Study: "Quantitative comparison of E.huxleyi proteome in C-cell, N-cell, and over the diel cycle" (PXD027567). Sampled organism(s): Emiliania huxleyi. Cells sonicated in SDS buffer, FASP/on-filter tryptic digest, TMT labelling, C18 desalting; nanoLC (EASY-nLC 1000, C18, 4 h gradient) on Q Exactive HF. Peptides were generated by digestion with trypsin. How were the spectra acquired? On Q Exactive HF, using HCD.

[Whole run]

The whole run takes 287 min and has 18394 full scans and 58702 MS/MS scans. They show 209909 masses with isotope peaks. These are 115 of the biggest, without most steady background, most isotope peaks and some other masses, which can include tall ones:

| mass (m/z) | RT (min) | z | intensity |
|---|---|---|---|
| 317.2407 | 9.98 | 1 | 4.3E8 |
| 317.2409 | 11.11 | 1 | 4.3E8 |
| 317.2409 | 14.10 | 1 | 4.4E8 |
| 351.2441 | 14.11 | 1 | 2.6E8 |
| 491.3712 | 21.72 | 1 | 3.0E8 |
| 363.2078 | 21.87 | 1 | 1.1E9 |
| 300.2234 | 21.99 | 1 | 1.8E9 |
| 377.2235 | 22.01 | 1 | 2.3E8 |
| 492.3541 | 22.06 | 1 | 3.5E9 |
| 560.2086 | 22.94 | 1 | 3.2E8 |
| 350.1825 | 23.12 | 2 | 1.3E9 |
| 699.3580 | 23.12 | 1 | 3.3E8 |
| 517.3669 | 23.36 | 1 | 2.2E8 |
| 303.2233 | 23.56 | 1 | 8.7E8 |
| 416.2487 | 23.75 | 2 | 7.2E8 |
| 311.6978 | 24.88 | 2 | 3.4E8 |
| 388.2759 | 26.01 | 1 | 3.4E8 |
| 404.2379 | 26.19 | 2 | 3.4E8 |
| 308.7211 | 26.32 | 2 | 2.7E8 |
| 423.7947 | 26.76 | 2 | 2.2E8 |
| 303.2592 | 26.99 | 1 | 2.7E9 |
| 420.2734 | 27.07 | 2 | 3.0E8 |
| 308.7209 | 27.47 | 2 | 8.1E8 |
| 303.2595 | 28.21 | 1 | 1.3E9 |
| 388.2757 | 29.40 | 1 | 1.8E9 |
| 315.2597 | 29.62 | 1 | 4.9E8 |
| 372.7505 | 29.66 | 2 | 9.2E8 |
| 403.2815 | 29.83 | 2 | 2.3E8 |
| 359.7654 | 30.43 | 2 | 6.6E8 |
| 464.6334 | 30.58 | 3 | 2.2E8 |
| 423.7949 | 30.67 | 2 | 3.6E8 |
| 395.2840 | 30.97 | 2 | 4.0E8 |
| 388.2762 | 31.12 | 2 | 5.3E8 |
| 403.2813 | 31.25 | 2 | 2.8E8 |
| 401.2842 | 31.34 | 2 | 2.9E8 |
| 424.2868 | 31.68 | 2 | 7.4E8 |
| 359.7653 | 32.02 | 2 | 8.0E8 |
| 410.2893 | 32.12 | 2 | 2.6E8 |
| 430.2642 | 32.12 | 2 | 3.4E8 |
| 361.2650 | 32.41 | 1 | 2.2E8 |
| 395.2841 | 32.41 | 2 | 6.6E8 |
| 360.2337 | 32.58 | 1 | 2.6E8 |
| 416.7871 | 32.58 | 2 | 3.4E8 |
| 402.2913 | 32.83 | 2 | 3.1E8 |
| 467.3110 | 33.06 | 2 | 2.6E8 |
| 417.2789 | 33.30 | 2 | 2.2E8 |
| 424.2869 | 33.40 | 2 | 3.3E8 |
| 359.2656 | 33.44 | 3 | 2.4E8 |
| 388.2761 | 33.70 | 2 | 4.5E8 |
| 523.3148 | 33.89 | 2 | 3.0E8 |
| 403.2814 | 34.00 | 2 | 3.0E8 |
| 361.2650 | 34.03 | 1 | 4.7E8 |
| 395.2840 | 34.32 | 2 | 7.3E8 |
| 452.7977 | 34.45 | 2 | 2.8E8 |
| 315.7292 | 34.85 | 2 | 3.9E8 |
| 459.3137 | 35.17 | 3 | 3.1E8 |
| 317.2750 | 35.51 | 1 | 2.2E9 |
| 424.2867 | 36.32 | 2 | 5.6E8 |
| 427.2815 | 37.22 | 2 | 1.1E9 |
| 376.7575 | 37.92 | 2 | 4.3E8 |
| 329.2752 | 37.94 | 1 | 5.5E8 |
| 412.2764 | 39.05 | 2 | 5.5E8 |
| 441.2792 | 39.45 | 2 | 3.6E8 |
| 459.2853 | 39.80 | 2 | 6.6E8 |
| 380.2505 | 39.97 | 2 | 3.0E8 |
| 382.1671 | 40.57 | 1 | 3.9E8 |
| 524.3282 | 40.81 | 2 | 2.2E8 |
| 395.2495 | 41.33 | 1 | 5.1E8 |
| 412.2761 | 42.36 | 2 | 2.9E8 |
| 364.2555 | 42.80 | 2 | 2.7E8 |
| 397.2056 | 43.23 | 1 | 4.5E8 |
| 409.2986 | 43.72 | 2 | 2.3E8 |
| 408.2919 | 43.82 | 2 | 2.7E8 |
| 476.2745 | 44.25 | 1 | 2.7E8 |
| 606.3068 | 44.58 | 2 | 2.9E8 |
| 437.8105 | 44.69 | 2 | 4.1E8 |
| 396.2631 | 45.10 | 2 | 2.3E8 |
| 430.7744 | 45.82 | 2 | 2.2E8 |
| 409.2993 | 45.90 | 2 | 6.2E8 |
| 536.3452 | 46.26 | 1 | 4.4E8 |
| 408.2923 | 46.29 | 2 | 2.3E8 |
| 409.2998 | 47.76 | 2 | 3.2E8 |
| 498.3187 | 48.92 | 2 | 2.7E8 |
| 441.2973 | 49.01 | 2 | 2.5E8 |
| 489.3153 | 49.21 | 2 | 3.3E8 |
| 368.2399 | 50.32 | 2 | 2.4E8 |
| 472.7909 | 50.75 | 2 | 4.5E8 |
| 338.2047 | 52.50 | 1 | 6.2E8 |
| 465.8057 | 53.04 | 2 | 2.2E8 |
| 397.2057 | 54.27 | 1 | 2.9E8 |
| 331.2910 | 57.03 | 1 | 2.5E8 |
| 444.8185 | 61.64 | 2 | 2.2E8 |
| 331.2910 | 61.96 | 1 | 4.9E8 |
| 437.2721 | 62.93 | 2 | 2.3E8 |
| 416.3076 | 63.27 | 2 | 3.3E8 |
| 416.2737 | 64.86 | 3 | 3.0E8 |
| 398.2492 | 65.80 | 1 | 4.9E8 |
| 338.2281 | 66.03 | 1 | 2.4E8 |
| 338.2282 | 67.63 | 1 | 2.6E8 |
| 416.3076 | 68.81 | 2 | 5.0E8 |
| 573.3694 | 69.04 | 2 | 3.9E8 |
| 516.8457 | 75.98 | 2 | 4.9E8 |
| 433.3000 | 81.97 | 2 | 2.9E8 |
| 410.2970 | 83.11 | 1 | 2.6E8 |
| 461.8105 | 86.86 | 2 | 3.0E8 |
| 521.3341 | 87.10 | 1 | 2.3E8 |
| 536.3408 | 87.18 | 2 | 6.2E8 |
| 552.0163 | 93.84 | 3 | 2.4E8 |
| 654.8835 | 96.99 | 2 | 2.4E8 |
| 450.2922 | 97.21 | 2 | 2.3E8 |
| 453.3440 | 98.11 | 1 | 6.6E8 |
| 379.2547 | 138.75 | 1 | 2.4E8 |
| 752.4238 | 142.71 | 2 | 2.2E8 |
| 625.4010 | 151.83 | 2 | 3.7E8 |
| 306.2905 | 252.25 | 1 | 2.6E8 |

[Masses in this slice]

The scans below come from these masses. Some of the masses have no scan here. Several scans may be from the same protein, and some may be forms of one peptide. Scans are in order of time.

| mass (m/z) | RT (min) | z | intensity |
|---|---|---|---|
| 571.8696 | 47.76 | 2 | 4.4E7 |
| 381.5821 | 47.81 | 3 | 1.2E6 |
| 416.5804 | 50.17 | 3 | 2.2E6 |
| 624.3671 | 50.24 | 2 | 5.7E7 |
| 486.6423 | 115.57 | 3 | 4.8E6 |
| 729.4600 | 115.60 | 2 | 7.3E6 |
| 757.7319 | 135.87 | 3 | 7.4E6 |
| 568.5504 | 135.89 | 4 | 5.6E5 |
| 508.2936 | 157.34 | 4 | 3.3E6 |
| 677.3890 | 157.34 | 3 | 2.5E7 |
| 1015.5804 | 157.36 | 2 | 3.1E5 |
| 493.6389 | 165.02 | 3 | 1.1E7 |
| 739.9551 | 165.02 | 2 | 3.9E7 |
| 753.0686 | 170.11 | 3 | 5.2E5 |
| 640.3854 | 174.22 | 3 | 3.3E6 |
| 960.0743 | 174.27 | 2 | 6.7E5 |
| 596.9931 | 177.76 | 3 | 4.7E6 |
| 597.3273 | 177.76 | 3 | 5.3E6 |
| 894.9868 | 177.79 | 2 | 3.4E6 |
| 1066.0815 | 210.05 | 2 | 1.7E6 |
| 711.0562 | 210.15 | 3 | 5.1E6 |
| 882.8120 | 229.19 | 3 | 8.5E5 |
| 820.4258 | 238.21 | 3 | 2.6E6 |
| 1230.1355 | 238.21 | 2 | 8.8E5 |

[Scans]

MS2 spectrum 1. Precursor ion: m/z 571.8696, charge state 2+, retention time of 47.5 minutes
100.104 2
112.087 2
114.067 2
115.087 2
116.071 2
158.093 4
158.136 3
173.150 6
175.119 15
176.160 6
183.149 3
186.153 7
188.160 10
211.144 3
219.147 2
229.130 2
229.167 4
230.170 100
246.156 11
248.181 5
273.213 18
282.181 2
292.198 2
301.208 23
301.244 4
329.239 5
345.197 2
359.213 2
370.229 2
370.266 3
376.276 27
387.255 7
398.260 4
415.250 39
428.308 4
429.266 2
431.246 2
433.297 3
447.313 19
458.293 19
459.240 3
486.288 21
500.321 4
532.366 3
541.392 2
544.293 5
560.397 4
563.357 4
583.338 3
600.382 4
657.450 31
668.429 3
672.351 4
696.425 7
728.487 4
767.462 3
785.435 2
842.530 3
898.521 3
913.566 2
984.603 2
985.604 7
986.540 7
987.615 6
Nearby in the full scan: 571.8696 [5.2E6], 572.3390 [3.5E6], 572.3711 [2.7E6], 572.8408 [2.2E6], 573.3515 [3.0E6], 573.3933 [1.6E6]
What it could be:
  [+229.1629]-ANAPLAK[+229.1629] (prob. 85%)
From: Enoyl-ACP reductase (EMIHUDRAFT_462385, R1DPI9)
What each peak is: 183.149 = int PL-CO, 211.144 = int PL, 230.170 = intact tag, 273.213 = a1+, 282.181 = int APL, 301.208 = b1+, 376.276 = y1+, 387.255 = a2+, 415.250 = b2+, 447.313 = y2+, 458.293 = a3+, 486.288 = b3+, 560.397 = y3+, 563.357 = prec-NH3++, 583.338 = b4+, 657.450 = y4+, 668.429 = a5+, 696.425 = b5+, 728.487 = y5+, 767.462 = b6+, 842.530 = y6+

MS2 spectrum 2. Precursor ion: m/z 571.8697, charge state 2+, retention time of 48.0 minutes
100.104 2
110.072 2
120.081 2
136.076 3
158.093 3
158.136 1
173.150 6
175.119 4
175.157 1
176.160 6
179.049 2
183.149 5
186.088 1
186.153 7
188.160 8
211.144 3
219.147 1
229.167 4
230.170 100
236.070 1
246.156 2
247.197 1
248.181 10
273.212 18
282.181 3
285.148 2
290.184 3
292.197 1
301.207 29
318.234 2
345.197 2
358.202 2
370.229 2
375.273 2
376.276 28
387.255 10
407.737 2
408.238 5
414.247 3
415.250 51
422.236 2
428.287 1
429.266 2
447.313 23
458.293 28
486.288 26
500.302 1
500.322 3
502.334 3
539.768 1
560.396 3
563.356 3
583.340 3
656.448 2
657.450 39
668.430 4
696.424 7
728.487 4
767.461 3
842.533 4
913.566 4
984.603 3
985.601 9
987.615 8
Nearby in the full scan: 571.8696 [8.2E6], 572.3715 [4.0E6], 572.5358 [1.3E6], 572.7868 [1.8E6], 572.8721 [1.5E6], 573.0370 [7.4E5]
The same precursor as scan 1. The peaks in common include scan 1's b5+, b6+, y1+, y2+, y3+, y4+, y5+ and y6+.
What it could be:
  [+229.1629]-ANAPLAK[+229.1629] (prob. 85%)
From: Enoyl-ACP reductase (EMIHUDRAFT_462385, R1DPI9)
What each peak is: 158.093 = int NA-CO, 183.149 = int PL-CO, 186.088 = int NA, 211.144 = int PL, 230.170 = intact tag, 273.212 = a1+, 282.181 = int APL, 301.207 = b1+, 376.276 = y1+, 387.255 = a2+, 415.250 = b2+, 447.313 = y2+, 458.293 = a3+, 486.288 = b3+, 560.396 = y3+, 563.356 = prec-NH3++, 583.340 = b4+, 657.450 = y4+, 668.430 = a5+, 696.424 = b5+, 728.487 = y5+, 767.461 = b6+, 842.533 = y6+

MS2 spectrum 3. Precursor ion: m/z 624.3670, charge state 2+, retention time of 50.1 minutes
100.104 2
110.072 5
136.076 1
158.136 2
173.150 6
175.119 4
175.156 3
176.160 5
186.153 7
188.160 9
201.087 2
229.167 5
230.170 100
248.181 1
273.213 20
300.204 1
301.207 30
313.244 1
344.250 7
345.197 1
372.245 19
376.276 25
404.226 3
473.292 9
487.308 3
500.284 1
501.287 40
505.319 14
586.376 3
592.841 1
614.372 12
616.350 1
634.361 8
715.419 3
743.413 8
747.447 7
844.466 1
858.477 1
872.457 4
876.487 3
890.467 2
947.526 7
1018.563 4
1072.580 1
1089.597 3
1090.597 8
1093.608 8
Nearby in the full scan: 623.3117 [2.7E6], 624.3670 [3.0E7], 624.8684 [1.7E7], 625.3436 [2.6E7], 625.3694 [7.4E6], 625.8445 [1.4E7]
What it could be:
  [+229.1629]-AAEIEEK[+229.1629] (prob. 99%)
From: Photosystem I reaction center subunit II (psaD, Q4G369)
What each peak is: 201.087 = int AE, 230.170 = intact tag, 273.213 = a1+, 301.207 = b1+, 344.250 = a2+, 372.245 = b2+, 376.276 = y1+, 473.292 = a3+, 487.308 = y2-H2O+, 501.287 = b3+, 505.319 = y2+, 586.376 = a4+, 614.372 = b4+, 616.350 = y3-H2O+, 634.361 = y3+, 715.419 = a5+, 743.413 = b5+, 747.447 = y4+, 844.466 = a6+, 858.477 = y5-H2O+, 872.457 = b6+, 876.487 = y5+, 947.526 = y6+

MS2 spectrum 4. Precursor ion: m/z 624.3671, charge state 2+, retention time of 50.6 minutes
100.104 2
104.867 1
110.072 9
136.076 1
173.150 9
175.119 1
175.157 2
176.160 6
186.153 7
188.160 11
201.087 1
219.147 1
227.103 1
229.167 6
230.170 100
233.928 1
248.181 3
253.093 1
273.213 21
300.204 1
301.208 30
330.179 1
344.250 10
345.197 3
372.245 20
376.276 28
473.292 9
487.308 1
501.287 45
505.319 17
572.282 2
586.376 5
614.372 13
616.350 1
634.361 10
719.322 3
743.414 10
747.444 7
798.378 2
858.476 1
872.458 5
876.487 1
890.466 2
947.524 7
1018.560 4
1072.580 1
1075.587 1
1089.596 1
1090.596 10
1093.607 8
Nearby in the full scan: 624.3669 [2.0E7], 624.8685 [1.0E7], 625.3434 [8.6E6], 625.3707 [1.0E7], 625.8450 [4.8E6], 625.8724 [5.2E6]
The same precursor as scan 3. The peaks in common include that scan's b5+, b6+, y1+, y2+, y3+, y4+, y5+ and y6+.
What it could be:
  [+229.1629]-AAEIEEK[+229.1629] (prob. 99%)
From: Photosystem I reaction center subunit II (psaD, Q4G369)
What each peak is: 201.087 = int AE, 230.170 = intact tag, 273.213 = a1+, 301.208 = b1+, 344.250 = a2+, 372.245 = b2+, 376.276 = y1+, 473.292 = a3+, 487.308 = y2-H2O+, 501.287 = b3+, 505.319 = y2+, 586.376 = a4+, 614.372 = b4+, 616.350 = y3-H2O+, 634.361 = y3+, 743.414 = b5+, 747.444 = y4+, 858.476 = y5-H2O+, 872.458 = b6+, 876.487 = y5+, 947.524 = y6+

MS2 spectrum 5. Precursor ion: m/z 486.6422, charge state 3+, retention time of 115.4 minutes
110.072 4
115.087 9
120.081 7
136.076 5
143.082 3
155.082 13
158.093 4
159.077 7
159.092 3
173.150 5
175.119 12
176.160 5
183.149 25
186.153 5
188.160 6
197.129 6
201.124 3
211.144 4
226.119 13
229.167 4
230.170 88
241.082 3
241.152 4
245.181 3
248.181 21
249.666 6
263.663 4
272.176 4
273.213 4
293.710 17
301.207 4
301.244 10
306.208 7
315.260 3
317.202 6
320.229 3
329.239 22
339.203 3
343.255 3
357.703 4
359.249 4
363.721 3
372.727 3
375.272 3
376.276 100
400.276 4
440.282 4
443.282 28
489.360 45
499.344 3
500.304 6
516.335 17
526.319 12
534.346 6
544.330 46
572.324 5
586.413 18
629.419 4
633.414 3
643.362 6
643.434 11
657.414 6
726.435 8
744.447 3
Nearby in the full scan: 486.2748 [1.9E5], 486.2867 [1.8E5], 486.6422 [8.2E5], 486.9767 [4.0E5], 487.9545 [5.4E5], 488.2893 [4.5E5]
What it could be:
  [+229.1629]-VNTISAGPLK[+229.1629] (prob. 99%)
From: Enoyl-ACP reductase (EMIHUDRAFT_462385, R1DPI9)
What each peak is: 155.082 = int GP, 159.077 = int SA, 183.149 = int PL-CO, 201.124 = int IS, 211.144 = int PL, 226.119 = int AGP, 230.170 = intact tag, 245.181 = y2++, 293.710 = y3++, 301.244 = a1+, 329.239 = b1+, 339.203 = int AGPL, 359.249 = y1-NH3+, 376.276 = y1+, 443.282 = b2+, 489.360 = y2+, 516.335 = a3+, 526.319 = b3-H2O+, 544.330 = b3+, 586.413 = y3+, 629.419 = a4+, 643.434 = y4+, 657.414 = b4+, 726.435 = b5-H2O+, 744.447 = b5+

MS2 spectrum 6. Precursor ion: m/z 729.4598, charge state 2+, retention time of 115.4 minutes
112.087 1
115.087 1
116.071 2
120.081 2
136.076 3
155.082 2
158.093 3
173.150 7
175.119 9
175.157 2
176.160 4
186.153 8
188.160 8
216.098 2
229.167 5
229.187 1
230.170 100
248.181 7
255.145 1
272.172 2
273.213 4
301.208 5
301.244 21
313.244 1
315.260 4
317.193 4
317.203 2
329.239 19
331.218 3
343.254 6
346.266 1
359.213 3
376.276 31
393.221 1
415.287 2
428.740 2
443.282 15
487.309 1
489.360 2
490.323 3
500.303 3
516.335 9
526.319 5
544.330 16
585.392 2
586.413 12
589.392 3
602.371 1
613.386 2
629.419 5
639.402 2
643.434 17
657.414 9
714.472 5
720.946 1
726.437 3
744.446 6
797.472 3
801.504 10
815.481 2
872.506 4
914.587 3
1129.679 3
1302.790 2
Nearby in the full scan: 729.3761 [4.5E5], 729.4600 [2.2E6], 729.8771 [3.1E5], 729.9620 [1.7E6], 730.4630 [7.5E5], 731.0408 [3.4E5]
Same neutral mass as scan 5, at another charge and at about the same time. Shared peaks include scan 5's b2+, b3+, b4+, b5+, y1+, y2+, y3+ and y4+.
What it could be:
  [+229.1629]-VNTISAGPLK[+229.1629] (prob. 99%)
From: Enoyl-ACP reductase (EMIHUDRAFT_462385, R1DPI9)
What each peak is: 155.082 = int GP, 216.098 = int NT, 230.170 = intact tag, 301.244 = a1+, 329.239 = b1+, 376.276 = y1+, 415.287 = a2+, 443.282 = b2+, 489.360 = y2+, 516.335 = a3+, 526.319 = b3-H2O+, 544.330 = b3+, 586.413 = y3+, 629.419 = a4+, 639.402 = b4-H2O+, 643.434 = y4+, 657.414 = b4+, 714.472 = y5+, 720.946 = prec-NH3++, 726.437 = b5-H2O+, 744.446 = b5+, 797.472 = b6-H2O+, 801.504 = y6+, 815.481 = b6+, 872.506 = b7+, 914.587 = y7+, 1129.679 = y9+

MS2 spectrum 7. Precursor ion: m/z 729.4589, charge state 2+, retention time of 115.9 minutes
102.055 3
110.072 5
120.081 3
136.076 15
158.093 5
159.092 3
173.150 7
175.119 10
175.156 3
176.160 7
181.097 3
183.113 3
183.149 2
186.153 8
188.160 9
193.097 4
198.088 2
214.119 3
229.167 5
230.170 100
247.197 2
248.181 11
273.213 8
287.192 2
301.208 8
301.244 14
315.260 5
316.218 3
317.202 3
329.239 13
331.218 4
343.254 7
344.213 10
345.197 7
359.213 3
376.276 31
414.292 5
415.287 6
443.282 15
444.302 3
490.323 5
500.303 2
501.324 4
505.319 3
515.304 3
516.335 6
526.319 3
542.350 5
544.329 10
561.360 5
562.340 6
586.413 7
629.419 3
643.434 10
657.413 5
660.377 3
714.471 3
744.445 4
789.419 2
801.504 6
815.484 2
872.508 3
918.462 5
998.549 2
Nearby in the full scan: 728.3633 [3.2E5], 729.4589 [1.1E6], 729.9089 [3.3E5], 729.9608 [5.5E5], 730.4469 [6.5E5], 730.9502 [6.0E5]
The same neutral mass as scan 5, in a different charge state. Recurring here: that scan's b1+, b2+, b3+, b4+, b5+, y1+, y3+ and y4+.
What it could be:
  [+229.1629]-VNTISAGPLK[+229.1629] (prob. 99%)
From: Enoyl-ACP reductase (EMIHUDRAFT_462385, R1DPI9)
What each peak is: 230.170 = intact tag, 301.244 = a1+, 329.239 = b1+, 376.276 = y1+, 415.287 = a2+, 443.282 = b2+, 516.335 = a3+, 526.319 = b3-H2O+, 544.329 = b3+, 586.413 = y3+, 629.419 = a4+, 643.434 = y4+, 657.413 = b4+, 714.471 = y5+, 744.445 = b5+, 801.504 = y6+, 815.484 = b6+, 872.508 = b7+

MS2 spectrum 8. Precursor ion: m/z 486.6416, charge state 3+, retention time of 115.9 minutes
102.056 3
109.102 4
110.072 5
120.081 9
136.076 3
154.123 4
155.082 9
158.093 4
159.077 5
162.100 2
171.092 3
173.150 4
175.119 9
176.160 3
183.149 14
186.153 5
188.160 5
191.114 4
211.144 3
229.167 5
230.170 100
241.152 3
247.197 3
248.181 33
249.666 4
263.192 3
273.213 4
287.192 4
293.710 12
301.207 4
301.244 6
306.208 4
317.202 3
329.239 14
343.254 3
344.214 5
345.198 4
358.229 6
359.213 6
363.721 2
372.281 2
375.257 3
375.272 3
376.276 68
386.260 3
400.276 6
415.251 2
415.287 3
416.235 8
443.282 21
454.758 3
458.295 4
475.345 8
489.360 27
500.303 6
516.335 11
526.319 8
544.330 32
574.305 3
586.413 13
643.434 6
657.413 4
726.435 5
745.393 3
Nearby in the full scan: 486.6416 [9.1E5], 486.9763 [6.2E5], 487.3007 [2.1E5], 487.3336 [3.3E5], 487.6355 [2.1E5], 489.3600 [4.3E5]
The same neutral mass as scan 7, in a different charge state and at about the same time. Shared peaks include scan 7's b1+, b2+, b3+, b4+, y1+, y3+ and y4+.
What it could be:
  [+229.1629]-VNTISAGPLK[+229.1629] (prob. 99%)
From: Enoyl-ACP reductase (EMIHUDRAFT_462385, R1DPI9)
What each peak is: 230.170 = intact tag, 293.710 = y3++, 301.244 = a1+, 329.239 = b1+, 376.276 = y1+, 415.287 = a2+, 443.282 = b2+, 489.360 = y2+, 516.335 = a3+, 526.319 = b3-H2O+, 544.330 = b3+, 586.413 = y3+, 643.434 = y4+, 657.413 = b4+, 726.435 = b5-H2O+

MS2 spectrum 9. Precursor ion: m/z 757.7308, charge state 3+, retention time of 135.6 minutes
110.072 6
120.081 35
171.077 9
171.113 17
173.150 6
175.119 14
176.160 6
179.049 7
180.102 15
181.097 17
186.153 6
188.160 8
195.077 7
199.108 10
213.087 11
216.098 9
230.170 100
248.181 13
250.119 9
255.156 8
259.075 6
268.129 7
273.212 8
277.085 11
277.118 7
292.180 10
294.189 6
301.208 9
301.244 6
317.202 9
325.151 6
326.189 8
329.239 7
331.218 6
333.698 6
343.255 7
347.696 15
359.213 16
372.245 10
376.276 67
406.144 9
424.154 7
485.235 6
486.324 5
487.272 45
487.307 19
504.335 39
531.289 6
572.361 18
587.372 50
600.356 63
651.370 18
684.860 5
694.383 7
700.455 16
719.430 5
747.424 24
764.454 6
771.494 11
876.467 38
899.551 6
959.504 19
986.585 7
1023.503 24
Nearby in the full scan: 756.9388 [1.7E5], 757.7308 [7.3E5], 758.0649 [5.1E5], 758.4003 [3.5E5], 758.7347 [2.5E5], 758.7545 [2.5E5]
What it could be:
  [+229.1629]-EQIFEM[+15.9949]PTSGAAIM[+15.9949]QK[+229.1629] (prob. 99%)
From: Photosystem I reaction center subunit II (psaD, Q4G369)
What each peak is: 120.081 = Imm-F, 171.113 = int PT-CO, 181.097 = int PT-H2O, 199.108 = int PT, 216.098 = int SGA, 230.170 = intact tag, 259.075 = int EM[+15.9949]-H2O, 277.085 = int EM[+15.9949], 277.118 = int FE, 294.189 = y3-CH4SO++, 326.189 = y3++, 331.218 = a1+, 359.213 = b1+, 376.276 = y1+, 406.144 = int FEM[+15.9949]-H2O, 424.154 = int FEM[+15.9949], 485.235 = int PTSGAA, 486.324 = y2-H2O+, 487.272 = b2+, 487.307 = y2-NH3+, 504.335 = y2+, 572.361 = a3+, 587.372 = y3-CH4SO+, 600.356 = b3+, 651.370 = y3+, 700.455 = y4-CH4SO+, 719.430 = a4+, 747.424 = b4+, 764.454 = y4+, 771.494 = y5-CH4SO+, 876.467 = b5+, 899.551 = y7-CH4SO+, 959.504 = b6-CH4SO+, 986.585 = y8-CH4SO+, 1023.503 = b6+

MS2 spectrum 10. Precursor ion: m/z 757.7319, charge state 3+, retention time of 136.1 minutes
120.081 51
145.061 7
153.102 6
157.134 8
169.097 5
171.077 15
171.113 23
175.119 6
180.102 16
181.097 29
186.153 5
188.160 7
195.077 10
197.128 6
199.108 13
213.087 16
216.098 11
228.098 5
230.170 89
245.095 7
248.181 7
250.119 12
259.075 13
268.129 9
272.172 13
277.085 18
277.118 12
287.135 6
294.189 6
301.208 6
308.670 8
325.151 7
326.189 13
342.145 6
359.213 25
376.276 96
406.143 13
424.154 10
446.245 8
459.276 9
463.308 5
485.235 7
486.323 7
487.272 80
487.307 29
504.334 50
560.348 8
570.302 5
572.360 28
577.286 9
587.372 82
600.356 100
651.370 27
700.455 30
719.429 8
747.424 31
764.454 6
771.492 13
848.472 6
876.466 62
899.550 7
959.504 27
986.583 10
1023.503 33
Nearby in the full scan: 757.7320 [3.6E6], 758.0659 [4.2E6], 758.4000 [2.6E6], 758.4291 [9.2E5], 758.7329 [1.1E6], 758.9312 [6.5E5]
Same precursor as scan 9. The peaks in common include scan 9's b4+, b5+, b6+, y1+, y2+, y3+, y3++ and y4+.
What it could be:
  [+229.1629]-EQIFEM[+15.9949]PTSGAAIM[+15.9949]QK[+229.1629] (prob. 99%)
From: Photosystem I reaction center subunit II (psaD, Q4G369)
What each peak is: 120.081 = Imm-F, 145.061 = int SG, 171.113 = int PT-CO, 181.097 = int PT-H2O, 199.108 = int PT, 216.098 = int SGA, 230.170 = intact tag, 245.095 = int M[+15.9949]P, 259.075 = int EM[+15.9949]-H2O, 277.085 = int EM[+15.9949], 277.118 = int FE, 287.135 = int SGAA, 294.189 = y3-CH4SO++, 326.189 = y3++, 359.213 = b1+, 376.276 = y1+, 406.143 = int FEM[+15.9949]-H2O, 424.154 = int FEM[+15.9949], 459.276 = a2+, 485.235 = int PTSGAA, 486.323 = y2-H2O+, 487.272 = b2+, 487.307 = y2-NH3+, 504.334 = y2+, 572.360 = a3+, 587.372 = y3-CH4SO+, 600.356 = b3+, 651.370 = y3+, 700.455 = y4-CH4SO+, 719.429 = a4+, 747.424 = b4+, 764.454 = y4+, 771.492 = y5-CH4SO+, 848.472 = a5+, 876.466 = b5+, 899.550 = y7-CH4SO+, 959.504 = b6-CH4SO+, 986.583 = y8-CH4SO+, 1023.503 = b6+

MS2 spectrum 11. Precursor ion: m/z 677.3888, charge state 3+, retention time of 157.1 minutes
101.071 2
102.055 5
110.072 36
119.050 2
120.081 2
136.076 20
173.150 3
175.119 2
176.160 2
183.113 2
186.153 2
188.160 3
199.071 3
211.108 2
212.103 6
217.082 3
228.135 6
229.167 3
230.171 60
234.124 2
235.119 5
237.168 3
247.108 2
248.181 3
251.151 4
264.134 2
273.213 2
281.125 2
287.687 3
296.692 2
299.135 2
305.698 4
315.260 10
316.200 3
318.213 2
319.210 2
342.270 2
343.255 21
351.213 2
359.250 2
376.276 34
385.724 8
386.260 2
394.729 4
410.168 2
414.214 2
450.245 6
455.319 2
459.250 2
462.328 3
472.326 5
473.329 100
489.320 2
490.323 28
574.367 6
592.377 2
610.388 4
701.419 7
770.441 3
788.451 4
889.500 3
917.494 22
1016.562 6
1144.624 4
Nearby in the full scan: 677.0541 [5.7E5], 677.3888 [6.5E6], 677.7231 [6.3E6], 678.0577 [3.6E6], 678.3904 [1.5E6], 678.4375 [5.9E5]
What it could be:
  [+229.1629]-IFPNSEVQYLHPK[+229.1629] (prob. 99%)
From: Photosystem I reaction center subunit II (psaD, Q4G369)
What each peak is: 101.071 = Imm-Q, 102.055 = Imm-E, 110.072 = Imm-H, 120.081 = Imm-F, 136.076 = Imm-Y, 199.071 = int SE-H2O, 212.103 = int PN, 217.082 = int SE, 228.135 = int VQ, 230.171 = intact tag, 235.119 = int HP, 237.168 = y2++, 251.151 = int LH, 281.125 = int PNS-H2O, 299.135 = int PNS, 305.698 = y3++, 315.260 = a1+, 343.255 = b1+, 359.250 = y1-NH3+, 376.276 = y1+, 414.214 = int YLH, 455.319 = y2-H2O+, 462.328 = a2+, 473.329 = y2+, 490.323 = b2+, 592.377 = y3-H2O+, 610.388 = y3+, 701.419 = b4+, 770.441 = b5-H2O+, 788.451 = b5+, 889.500 = a6+, 917.494 = b6+, 1016.562 = b7+, 1144.624 = b8+

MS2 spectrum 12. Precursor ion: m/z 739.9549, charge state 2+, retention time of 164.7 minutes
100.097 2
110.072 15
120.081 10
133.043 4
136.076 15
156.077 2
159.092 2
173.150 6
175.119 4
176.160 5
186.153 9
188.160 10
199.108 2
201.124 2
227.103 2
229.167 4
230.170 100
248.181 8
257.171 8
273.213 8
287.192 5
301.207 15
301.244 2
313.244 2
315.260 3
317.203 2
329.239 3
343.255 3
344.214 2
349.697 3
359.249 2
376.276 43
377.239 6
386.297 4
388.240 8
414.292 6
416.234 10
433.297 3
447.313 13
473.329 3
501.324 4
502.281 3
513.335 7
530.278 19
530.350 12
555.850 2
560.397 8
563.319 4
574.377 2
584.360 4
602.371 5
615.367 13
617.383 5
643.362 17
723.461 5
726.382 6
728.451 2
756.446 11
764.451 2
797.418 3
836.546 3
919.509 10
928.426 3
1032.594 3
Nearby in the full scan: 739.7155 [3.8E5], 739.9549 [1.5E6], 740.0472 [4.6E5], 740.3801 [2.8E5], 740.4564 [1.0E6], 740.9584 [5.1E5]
What it could be:
  [+229.1629]-GENLLYLAK[+229.1629] (prob. 99%)
From: Photosystem I reaction center subunit II (psaD, Q4G369)
What each peak is: 136.076 = Imm-Y, 230.170 = intact tag, 287.192 = b1+, 359.249 = y1-NH3+, 376.276 = y1+, 388.240 = a2+, 416.234 = b2+, 447.313 = y2+, 502.281 = a3+, 530.278 = b3+, 560.397 = y3+, 615.367 = a4+, 643.362 = b4+, 723.461 = y4+, 728.451 = a5+, 756.446 = b5+, 836.546 = y5+, 919.509 = b6+, 1032.594 = b7+

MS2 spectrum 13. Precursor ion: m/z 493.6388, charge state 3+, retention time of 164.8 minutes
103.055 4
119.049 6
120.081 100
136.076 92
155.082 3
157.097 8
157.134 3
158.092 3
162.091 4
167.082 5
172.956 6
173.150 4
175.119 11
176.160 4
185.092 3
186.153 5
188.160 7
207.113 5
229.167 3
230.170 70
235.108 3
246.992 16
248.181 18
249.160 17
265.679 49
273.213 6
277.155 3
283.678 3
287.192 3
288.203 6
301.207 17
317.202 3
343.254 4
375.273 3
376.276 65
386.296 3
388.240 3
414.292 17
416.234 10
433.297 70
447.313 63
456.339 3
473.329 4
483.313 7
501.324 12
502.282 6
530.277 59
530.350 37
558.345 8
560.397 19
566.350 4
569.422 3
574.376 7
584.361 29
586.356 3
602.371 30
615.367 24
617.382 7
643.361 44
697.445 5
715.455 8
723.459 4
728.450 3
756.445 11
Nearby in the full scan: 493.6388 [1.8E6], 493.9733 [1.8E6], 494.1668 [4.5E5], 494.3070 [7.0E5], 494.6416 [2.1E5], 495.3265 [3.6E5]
Same neutral mass as scan 12, at another charge and at about the same time. Recurring here: scan 12's b2+, b3+, b4+, b5+, y1+, y2+, y3+ and y4+.
What it could be:
  [+229.1629]-GENLLYLAK[+229.1629] (prob. 99%)
From: Photosystem I reaction center subunit II (psaD, Q4G369)
What each peak is: 136.076 = Imm-Y, 230.170 = intact tag, 287.192 = b1+, 376.276 = y1+, 388.240 = a2+, 416.234 = b2+, 447.313 = y2+, 502.282 = a3+, 530.277 = b3+, 560.397 = y3+, 615.367 = a4+, 643.361 = b4+, 723.459 = y4+, 728.450 = a5+, 756.445 = b5+

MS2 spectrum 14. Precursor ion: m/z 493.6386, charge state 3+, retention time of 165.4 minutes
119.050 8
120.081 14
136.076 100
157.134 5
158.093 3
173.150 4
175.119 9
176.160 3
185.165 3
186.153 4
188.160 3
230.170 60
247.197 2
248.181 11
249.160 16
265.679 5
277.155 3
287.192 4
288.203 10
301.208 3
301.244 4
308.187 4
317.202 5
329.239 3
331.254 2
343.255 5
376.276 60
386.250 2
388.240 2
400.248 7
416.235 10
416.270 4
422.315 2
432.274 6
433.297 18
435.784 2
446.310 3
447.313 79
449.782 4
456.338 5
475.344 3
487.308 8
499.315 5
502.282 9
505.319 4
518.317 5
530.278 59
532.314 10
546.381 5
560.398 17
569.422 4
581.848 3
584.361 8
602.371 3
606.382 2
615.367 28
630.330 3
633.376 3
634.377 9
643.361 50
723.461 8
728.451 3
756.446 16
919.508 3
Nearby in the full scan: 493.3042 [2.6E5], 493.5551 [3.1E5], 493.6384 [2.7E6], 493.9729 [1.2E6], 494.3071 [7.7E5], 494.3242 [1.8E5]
The same precursor as scan 13. Shared peaks include scan 13's b2+, b3+, b4+, b5+, y1+, y2+, y3+ and y4+.
What it could be:
  [+229.1629]-GENLLYLAK[+229.1629] (prob. 99%)
From: Photosystem I reaction center subunit II (psaD, Q4G369)
What each peak is: 136.076 = Imm-Y, 230.170 = intact tag, 249.160 = int LY-CO, 277.155 = int LY, 287.192 = b1+, 376.276 = y1+, 388.240 = a2+, 416.235 = b2+, 447.313 = y2+, 502.282 = a3+, 530.278 = b3+, 560.398 = y3+, 615.367 = a4+, 643.361 = b4+, 723.461 = y4+, 728.451 = a5+, 756.446 = b5+, 919.508 = b6+

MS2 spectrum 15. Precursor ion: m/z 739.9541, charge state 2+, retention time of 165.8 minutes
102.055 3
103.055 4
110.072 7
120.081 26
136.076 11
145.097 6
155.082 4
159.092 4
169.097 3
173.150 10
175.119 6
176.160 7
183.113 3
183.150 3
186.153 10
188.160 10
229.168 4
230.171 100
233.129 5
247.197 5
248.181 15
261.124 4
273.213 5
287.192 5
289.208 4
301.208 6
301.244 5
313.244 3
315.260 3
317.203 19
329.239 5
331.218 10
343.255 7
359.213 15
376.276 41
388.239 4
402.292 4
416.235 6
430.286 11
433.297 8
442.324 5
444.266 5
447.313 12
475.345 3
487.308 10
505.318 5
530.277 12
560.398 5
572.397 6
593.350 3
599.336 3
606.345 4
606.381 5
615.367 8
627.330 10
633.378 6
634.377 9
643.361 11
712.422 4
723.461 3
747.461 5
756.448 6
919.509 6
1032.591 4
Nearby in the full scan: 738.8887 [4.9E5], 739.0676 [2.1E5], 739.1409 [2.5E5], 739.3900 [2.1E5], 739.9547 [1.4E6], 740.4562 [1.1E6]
Same neutral mass as scan 14, in a different charge state and at about the same time. The peaks in common include scan 14's b3+, b4+, b5+, b6+, y1+, y2+, y3+ and y4+.
What it could be:
  [+229.1629]-GENLLYLAK[+229.1629] (prob. 99%)
From: Photosystem I reaction center subunit II (psaD, Q4G369)
What each peak is: 102.055 = Imm-E, 136.076 = Imm-Y, 230.171 = intact tag, 287.192 = b1+, 376.276 = y1+, 388.239 = a2+, 416.235 = b2+, 430.286 = y2-NH3+, 447.313 = y2+, 530.277 = b3+, 560.398 = y3+, 615.367 = a4+, 643.361 = b4+, 723.461 = y4+, 756.448 = b5+, 919.509 = b6+, 1032.591 = b7+

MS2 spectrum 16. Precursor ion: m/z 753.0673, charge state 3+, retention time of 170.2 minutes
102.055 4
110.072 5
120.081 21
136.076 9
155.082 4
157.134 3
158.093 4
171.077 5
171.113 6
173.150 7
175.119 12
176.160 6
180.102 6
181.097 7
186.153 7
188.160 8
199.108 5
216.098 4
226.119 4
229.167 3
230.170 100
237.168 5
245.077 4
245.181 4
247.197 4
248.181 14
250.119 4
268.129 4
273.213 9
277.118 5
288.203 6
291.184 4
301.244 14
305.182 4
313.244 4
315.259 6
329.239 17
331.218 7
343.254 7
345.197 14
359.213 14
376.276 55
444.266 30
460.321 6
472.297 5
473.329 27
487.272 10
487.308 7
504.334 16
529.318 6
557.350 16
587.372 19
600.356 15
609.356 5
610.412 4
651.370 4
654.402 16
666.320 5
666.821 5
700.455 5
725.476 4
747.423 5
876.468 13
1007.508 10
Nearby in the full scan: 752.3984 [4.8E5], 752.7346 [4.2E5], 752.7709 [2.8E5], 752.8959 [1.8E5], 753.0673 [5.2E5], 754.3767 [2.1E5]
What it could be:
  [+229.1629]-EQIFEMPTSGAAIM[+15.9949]QK[+229.1629] as its M+2 isotope (prob. 99%)
From: Photosystem I reaction center subunit II (psaD, Q4G369)
What each peak is: 102.055 = Imm-E, 120.081 = Imm-F, 216.098 = int SGA, 230.170 = intact tag, 331.218 = a1+, 359.213 = b1+, 376.276 = y1+, 487.272 = b2+, 487.308 = y2-NH3+, 504.334 = y2+, 587.372 = y3-CH4SO+, 600.356 = b3+, 651.370 = y3+, 700.455 = y4-CH4SO+, 747.423 = b4+, 876.468 = b5+, 1007.508 = b6+

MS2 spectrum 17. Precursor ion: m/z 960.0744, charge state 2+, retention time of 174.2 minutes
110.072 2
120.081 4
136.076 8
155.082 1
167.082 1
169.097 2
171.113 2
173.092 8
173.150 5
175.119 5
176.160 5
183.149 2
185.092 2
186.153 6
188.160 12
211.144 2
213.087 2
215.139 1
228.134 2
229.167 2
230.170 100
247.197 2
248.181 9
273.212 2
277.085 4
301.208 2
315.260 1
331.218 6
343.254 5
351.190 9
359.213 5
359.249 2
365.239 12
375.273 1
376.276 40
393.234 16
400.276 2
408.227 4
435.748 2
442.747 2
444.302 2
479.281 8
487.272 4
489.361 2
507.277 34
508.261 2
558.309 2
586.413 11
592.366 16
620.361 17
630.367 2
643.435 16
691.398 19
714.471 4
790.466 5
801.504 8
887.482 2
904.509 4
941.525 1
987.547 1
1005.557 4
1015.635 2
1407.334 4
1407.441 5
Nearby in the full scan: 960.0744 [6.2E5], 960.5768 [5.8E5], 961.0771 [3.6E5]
Compared with scan 6, the neutral mass is about 461.23 Da heavier. Shared peaks include scan 6's y1+, y2+, y3+, y4+, y5+ and y6+. Moved by the same mass: that scan's b1+ to 790.466 (b5+ here), b2+ to 904.509 (b6+ here), b3+ to 1005.557 (b7+ here).
What it could be:
  [+229.1629]-YNIAVNTISAGPLK[+229.1629] (prob. 99%)
From: Enoyl-ACP reductase (EMIHUDRAFT_462385, R1DPI9)
What each peak is: 136.076 = Imm-Y, 155.082 = int GP, 171.113 = int AV, 183.149 = int PL-CO, 211.144 = int PL, 215.139 = int TI, 228.134 = int NI, 230.170 = intact tag, 359.249 = y1-NH3+, 365.239 = a1+, 376.276 = y1+, 393.234 = b1+, 479.281 = a2+, 489.361 = y2+, 507.277 = b2+, 586.413 = y3+, 592.366 = a3+, 620.361 = b3+, 643.435 = y4+, 691.398 = b4+, 714.471 = y5+, 790.466 = b5+, 801.504 = y6+, 887.482 = b6-NH3+, 904.509 = b6+, 987.547 = b7-H2O+, 1005.557 = b7+, 1015.635 = y8+

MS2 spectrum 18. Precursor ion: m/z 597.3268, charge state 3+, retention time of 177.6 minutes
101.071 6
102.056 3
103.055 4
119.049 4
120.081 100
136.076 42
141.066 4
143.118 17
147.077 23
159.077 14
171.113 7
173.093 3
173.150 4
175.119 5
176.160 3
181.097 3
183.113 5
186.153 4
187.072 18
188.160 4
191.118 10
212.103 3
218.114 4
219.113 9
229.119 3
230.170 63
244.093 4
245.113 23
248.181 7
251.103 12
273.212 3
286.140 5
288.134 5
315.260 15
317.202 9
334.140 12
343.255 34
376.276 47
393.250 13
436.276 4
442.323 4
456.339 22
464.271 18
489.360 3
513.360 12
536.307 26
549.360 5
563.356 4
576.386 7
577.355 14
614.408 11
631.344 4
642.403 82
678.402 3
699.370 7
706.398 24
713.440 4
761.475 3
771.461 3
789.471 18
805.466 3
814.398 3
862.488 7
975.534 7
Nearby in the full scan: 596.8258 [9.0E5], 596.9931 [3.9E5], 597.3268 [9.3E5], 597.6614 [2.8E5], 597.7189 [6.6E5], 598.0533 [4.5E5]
What it could be:
  [+229.1629]-SFIEVGIDYC[+57.0215]K[+229.1629] as its M+1 isotope (prob. 99%)
From: Enoyl-ACP reductase (EMIHUDRAFT_462385, R1DPI9)
What each peak is: 102.056 = Imm-E, 120.081 = Imm-F, 136.076 = Imm-Y, 230.170 = intact tag, 286.140 = int EVG, 317.202 = b1+, 376.276 = y1+, 436.276 = a2+, 464.271 = b2+, 536.307 = y2+, 549.360 = a3+, 577.355 = b3+, 678.402 = a4+, 699.370 = y3+, 706.398 = b4+, 805.466 = b5+, 814.398 = y4+, 862.488 = b6+

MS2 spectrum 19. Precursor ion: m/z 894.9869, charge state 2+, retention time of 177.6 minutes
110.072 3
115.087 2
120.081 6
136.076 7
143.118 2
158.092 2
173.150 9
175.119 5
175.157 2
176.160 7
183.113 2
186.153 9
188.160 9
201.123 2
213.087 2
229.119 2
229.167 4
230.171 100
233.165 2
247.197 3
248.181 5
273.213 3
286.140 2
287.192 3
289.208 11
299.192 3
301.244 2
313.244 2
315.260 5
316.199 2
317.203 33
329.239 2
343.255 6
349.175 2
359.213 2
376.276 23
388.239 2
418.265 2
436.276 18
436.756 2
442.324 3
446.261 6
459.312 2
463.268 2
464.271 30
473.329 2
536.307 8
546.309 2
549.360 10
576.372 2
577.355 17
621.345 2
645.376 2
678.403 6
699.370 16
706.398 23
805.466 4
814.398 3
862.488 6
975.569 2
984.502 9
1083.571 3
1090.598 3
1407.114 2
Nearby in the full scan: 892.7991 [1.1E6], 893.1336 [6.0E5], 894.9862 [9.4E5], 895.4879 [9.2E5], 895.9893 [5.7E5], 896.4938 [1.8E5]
What it could be:
  [+229.1629]-SFIEVGIDYC[+57.0215]K[+229.1629] (prob. 99%)
From: Enoyl-ACP reductase (EMIHUDRAFT_462385, R1DPI9)
What each peak is: 120.081 = Imm-F, 136.076 = Imm-Y, 201.123 = int EV-CO, 229.119 = int EV, 230.171 = intact tag, 286.140 = int EVG, 289.208 = a1+, 317.203 = b1+, 376.276 = y1+, 436.276 = a2+, 446.261 = b2-H2O+, 464.271 = b2+, 536.307 = y2+, 549.360 = a3+, 577.355 = b3+, 678.403 = a4+, 699.370 = y3+, 706.398 = b4+, 805.466 = b5+, 814.398 = y4+, 862.488 = b6+, 975.569 = b7+, 984.502 = y6+, 1083.571 = y7+, 1090.598 = b8+

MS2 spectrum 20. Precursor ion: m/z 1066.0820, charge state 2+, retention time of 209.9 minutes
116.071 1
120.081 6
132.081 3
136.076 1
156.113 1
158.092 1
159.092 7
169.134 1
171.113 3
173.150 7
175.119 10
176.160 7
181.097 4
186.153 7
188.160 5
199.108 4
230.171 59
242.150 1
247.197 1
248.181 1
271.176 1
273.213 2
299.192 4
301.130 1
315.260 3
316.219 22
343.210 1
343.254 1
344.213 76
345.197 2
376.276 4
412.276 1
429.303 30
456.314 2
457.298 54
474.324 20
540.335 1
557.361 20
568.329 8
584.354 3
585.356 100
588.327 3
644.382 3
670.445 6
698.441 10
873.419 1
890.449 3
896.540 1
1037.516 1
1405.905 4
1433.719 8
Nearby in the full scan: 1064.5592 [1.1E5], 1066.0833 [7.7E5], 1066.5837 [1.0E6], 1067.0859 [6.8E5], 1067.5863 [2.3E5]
What it could be:
  [+229.1629]-NLQIPTPTFGGSTGGWLR (prob. 99%)
From: Photosystem I reaction center subunit II (psaD, Q4G369)
What each peak is: 120.081 = Imm-F, 158.092 = y1-NH3+, 159.092 = Imm-W, 171.113 = int PT-CO, 175.119 = y1+, 181.097 = int PT-H2O, 199.108 = int PT, 230.171 = intact tag, 242.150 = int LQ, 271.176 = y2-NH3+, 301.130 = int GGW, 316.219 = a1+, 344.213 = b1+, 429.303 = a2+, 457.298 = b2+, 557.361 = a3+, 568.329 = b3-NH3+, 585.356 = b3+, 588.327 = y5+, 670.445 = a4+, 698.441 = b4+, 873.419 = y9-NH3+, 890.449 = y9+, 896.540 = b6+, 1037.516 = y10+, 1433.719 = y14+

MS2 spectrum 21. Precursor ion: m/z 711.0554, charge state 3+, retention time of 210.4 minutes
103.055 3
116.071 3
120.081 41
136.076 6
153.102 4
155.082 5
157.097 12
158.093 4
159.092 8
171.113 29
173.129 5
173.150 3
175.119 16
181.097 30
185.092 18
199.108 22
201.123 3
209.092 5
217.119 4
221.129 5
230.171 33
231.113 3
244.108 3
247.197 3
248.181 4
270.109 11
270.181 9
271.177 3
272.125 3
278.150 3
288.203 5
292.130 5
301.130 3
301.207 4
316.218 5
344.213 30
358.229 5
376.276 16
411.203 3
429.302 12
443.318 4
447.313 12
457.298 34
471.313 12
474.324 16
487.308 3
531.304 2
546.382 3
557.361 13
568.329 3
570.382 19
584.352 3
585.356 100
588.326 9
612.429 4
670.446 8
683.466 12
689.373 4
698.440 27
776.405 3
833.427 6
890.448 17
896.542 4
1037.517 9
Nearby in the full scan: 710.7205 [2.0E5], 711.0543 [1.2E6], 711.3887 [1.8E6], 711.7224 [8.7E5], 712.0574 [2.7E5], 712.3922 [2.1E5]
Same neutral mass as scan 20, at another charge and at about the same time. Recurring here: that scan's b2+, b3+, b4+, b6+, y1+, y5+, y9+ and y10+.
What it could be:
  [+229.1629]-NLQIPTPTFGGSTGGWLR (prob. 99%)
From: Photosystem I reaction center subunit II (psaD, Q4G369)
What each peak is: 120.081 = Imm-F, 158.093 = y1-NH3+, 159.092 = Imm-W, 171.113 = int PT-CO, 175.119 = y1+, 181.097 = int PT-H2O, 199.108 = int PT, 230.171 = intact tag, 244.108 = int GW, 271.177 = y2-NH3+, 288.203 = y2+, 301.130 = int GGW, 316.218 = a1+, 344.213 = b1+, 429.302 = a2+, 457.298 = b2+, 531.304 = y4+, 557.361 = a3+, 568.329 = b3-NH3+, 585.356 = b3+, 588.326 = y5+, 670.446 = a4+, 689.373 = y6+, 698.440 = b4+, 776.405 = y7+, 833.427 = y8+, 890.448 = y9+, 896.542 = b6+, 1037.517 = y10+

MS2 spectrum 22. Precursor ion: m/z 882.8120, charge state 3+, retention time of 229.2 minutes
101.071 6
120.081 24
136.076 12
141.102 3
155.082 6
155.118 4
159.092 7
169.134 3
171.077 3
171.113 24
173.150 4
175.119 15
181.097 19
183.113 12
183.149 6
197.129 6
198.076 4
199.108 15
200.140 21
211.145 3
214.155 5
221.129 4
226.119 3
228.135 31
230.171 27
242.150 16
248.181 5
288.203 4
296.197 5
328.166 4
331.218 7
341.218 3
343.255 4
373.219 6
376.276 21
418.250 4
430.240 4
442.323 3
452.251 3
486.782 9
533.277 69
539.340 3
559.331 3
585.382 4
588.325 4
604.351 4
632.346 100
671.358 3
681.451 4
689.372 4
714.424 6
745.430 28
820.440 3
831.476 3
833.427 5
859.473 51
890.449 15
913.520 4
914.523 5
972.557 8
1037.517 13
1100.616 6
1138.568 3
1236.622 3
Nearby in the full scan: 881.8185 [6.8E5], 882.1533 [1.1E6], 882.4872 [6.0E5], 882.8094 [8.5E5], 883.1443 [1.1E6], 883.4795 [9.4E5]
Against scan 20, this peptide measures about 515.26 Da heavier. The peaks in common include that scan's y1+, y5+, y9+ and y10+. Moved by the same mass: scan 20's b1+ to 859.473 (b6+ here), b2+ to 972.557 (b7+ here), b3+ to 1100.616 (b8+ here).
What it could be:
  [+229.1629]-TSDVLNLQIPTPTFGGSTGGWLR (prob. 99%)
From: Photosystem I reaction center subunit II (psaD, Q4G369)
What each peak is: 101.071 = Imm-Q, 120.081 = Imm-F, 159.092 = Imm-W, 171.113 = int PT-CO, 175.119 = y1+, 181.097 = int PT-H2O, 183.149 = int IP-CO, 199.108 = int PT, 200.140 = int LN-CO, 211.145 = int IP, 214.155 = int LQ-CO, 228.135 = int LN, 230.171 = intact tag, 242.150 = int LQ, 288.203 = y2+, 331.218 = b1+, 341.218 = int LNL, 418.250 = b2+, 533.277 = b3+, 588.325 = y5+, 604.351 = a4+, 632.346 = b4+, 671.358 = y6-H2O+, 689.372 = y6+, 745.430 = b5+, 831.476 = a6+, 833.427 = y8+, 859.473 = b6+, 890.449 = y9+, 972.557 = b7+, 1037.517 = y10+, 1100.616 = b8+, 1138.568 = y11+

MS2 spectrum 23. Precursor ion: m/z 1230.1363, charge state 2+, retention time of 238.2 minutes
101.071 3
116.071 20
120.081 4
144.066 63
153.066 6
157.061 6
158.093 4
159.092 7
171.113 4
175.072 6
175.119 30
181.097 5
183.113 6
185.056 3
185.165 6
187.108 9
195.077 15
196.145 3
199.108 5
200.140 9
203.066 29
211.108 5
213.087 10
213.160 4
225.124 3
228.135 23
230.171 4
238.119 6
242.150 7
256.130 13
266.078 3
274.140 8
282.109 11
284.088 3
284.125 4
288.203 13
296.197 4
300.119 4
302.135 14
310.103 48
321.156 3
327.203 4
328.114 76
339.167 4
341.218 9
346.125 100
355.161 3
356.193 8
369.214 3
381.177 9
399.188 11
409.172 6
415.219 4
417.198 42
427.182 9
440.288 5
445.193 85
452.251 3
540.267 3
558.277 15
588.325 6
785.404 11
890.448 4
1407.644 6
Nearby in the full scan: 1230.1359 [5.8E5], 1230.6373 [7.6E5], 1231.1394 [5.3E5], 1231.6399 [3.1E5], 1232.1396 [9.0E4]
Against scan 22, the neutral mass is about 187.16 Da lighter. The peaks in common include that scan's y1+, y2+, y5+ and y9+. Moved by the same mass: that scan's b1+ to 144.066, b3+ to 346.125, b4+ to 445.193, b5+ to 558.277, b7+ to 785.404.
What it could be:
  [+42.0106]-TSDVLNLQIPTPTFGGSTGGWLR (prob. 90%)
From: Photosystem I reaction center subunit II (psaD, Q4G369)
What each peak is: 101.071 = Imm-Q, 116.071 = a1+, 120.081 = Imm-F, 144.066 = b1+, 158.093 = y1-NH3+, 159.092 = Imm-W, 171.113 = int PT-CO, 175.072 = int SD-CO, 175.119 = y1+, 181.097 = int PT-H2O, 185.056 = int SD-H2O, 185.165 = int VL-CO, 199.108 = int PT, 200.140 = int LN-CO, 203.066 = int SD, 213.087 = b2-H2O+, 213.160 = int VL, 228.135 = int LN, 242.150 = int LQ, 284.125 = int SDV-H2O, 288.203 = y2+, 302.135 = int SDV, 327.203 = int VLN, 328.114 = b3-H2O+, 341.218 = int LNL, 346.125 = b3+, 356.193 = int NLQ, 415.219 = int SDVL, 417.198 = a4+, 427.182 = b4-H2O+, 440.288 = int VLNL, 445.193 = b4+, 540.267 = b5-H2O+, 558.277 = b5+, 588.325 = y5+, 785.404 = b7+, 890.448 = y9+

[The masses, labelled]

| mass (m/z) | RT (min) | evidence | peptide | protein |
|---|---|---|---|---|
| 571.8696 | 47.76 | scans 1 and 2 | [+229.1629]-ANAPLAK[+229.1629] | Enoyl-ACP reductase (R1DPI9) |
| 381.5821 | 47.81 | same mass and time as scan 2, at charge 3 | [+229.1629]-ANAPLAK[+229.1629] | Enoyl-ACP reductase (R1DPI9) |
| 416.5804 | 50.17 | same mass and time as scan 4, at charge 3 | [+229.1629]-AAEIEEK[+229.1629] | psaD |
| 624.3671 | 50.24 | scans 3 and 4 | [+229.1629]-AAEIEEK[+229.1629] | psaD |
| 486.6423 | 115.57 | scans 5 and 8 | [+229.1629]-VNTISAGPLK[+229.1629] | Enoyl-ACP reductase (R1DPI9) |
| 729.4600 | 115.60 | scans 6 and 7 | [+229.1629]-VNTISAGPLK[+229.1629] | Enoyl-ACP reductase (R1DPI9) |
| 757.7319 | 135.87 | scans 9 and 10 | [+229.1629]-EQIFEM[+15.9949]PTSGAAIM[+15.9949]QK[+229.1629] | psaD |
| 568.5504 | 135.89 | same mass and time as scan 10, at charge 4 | [+229.1629]-EQIFEM[+15.9949]PTSGAAIM[+15.9949]QK[+229.1629] | psaD |
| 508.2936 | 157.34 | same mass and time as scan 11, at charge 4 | [+229.1629]-IFPNSEVQYLHPK[+229.1629] | psaD |
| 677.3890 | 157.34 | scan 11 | [+229.1629]-IFPNSEVQYLHPK[+229.1629] | psaD |
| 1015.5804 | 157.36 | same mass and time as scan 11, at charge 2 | [+229.1629]-IFPNSEVQYLHPK[+229.1629] | psaD |
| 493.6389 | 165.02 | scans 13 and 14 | [+229.1629]-GENLLYLAK[+229.1629] | psaD |
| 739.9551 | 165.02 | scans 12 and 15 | [+229.1629]-GENLLYLAK[+229.1629] | psaD |
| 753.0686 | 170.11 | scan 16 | [+229.1629]-EQIFEMPTSGAAIM[+15.9949]QK[+229.1629] as its M+2 isotope | psaD |
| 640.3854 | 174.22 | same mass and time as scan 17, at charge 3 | [+229.1629]-YNIAVNTISAGPLK[+229.1629] | Enoyl-ACP reductase (R1DPI9) |
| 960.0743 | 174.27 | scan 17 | [+229.1629]-YNIAVNTISAGPLK[+229.1629] | Enoyl-ACP reductase (R1DPI9) |
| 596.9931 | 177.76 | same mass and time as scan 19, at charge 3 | [+229.1629]-SFIEVGIDYC[+57.0215]K[+229.1629] | Enoyl-ACP reductase (R1DPI9) |
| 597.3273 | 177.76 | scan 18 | [+229.1629]-SFIEVGIDYC[+57.0215]K[+229.1629] as its M+1 isotope | Enoyl-ACP reductase (R1DPI9) |
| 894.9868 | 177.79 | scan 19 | [+229.1629]-SFIEVGIDYC[+57.0215]K[+229.1629] | Enoyl-ACP reductase (R1DPI9) |
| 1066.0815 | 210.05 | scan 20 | [+229.1629]-NLQIPTPTFGGSTGGWLR | psaD |
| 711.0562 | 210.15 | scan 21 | [+229.1629]-NLQIPTPTFGGSTGGWLR | psaD |
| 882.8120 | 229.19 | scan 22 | [+229.1629]-TSDVLNLQIPTPTFGGSTGGWLR | psaD |
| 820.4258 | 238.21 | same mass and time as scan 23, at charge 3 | [+42.0106]-TSDVLNLQIPTPTFGGSTGGWLR | psaD |
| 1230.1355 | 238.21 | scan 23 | [+42.0106]-TSDVLNLQIPTPTFGGSTGGWLR | psaD |

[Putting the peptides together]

- Scans 1, 2, 5, 6, 7, 8, 17, 18 and 19: 4 peptides of Enoyl-ACP reductase (EMIHUDRAFT_462385, R1DPI9). These scans cover residues 259-272 and 286-303 of its 352 residues.
- Scans 3, 4, 9, 10, 11, 12, 13, 14, 15, 16, 20, 21, 22 and 23: 6 peptides of Photosystem I reaction center subunit II (psaD, Q4G369). These scans cover residues 2-31, 41-65 and 90-102 of its 142 residues.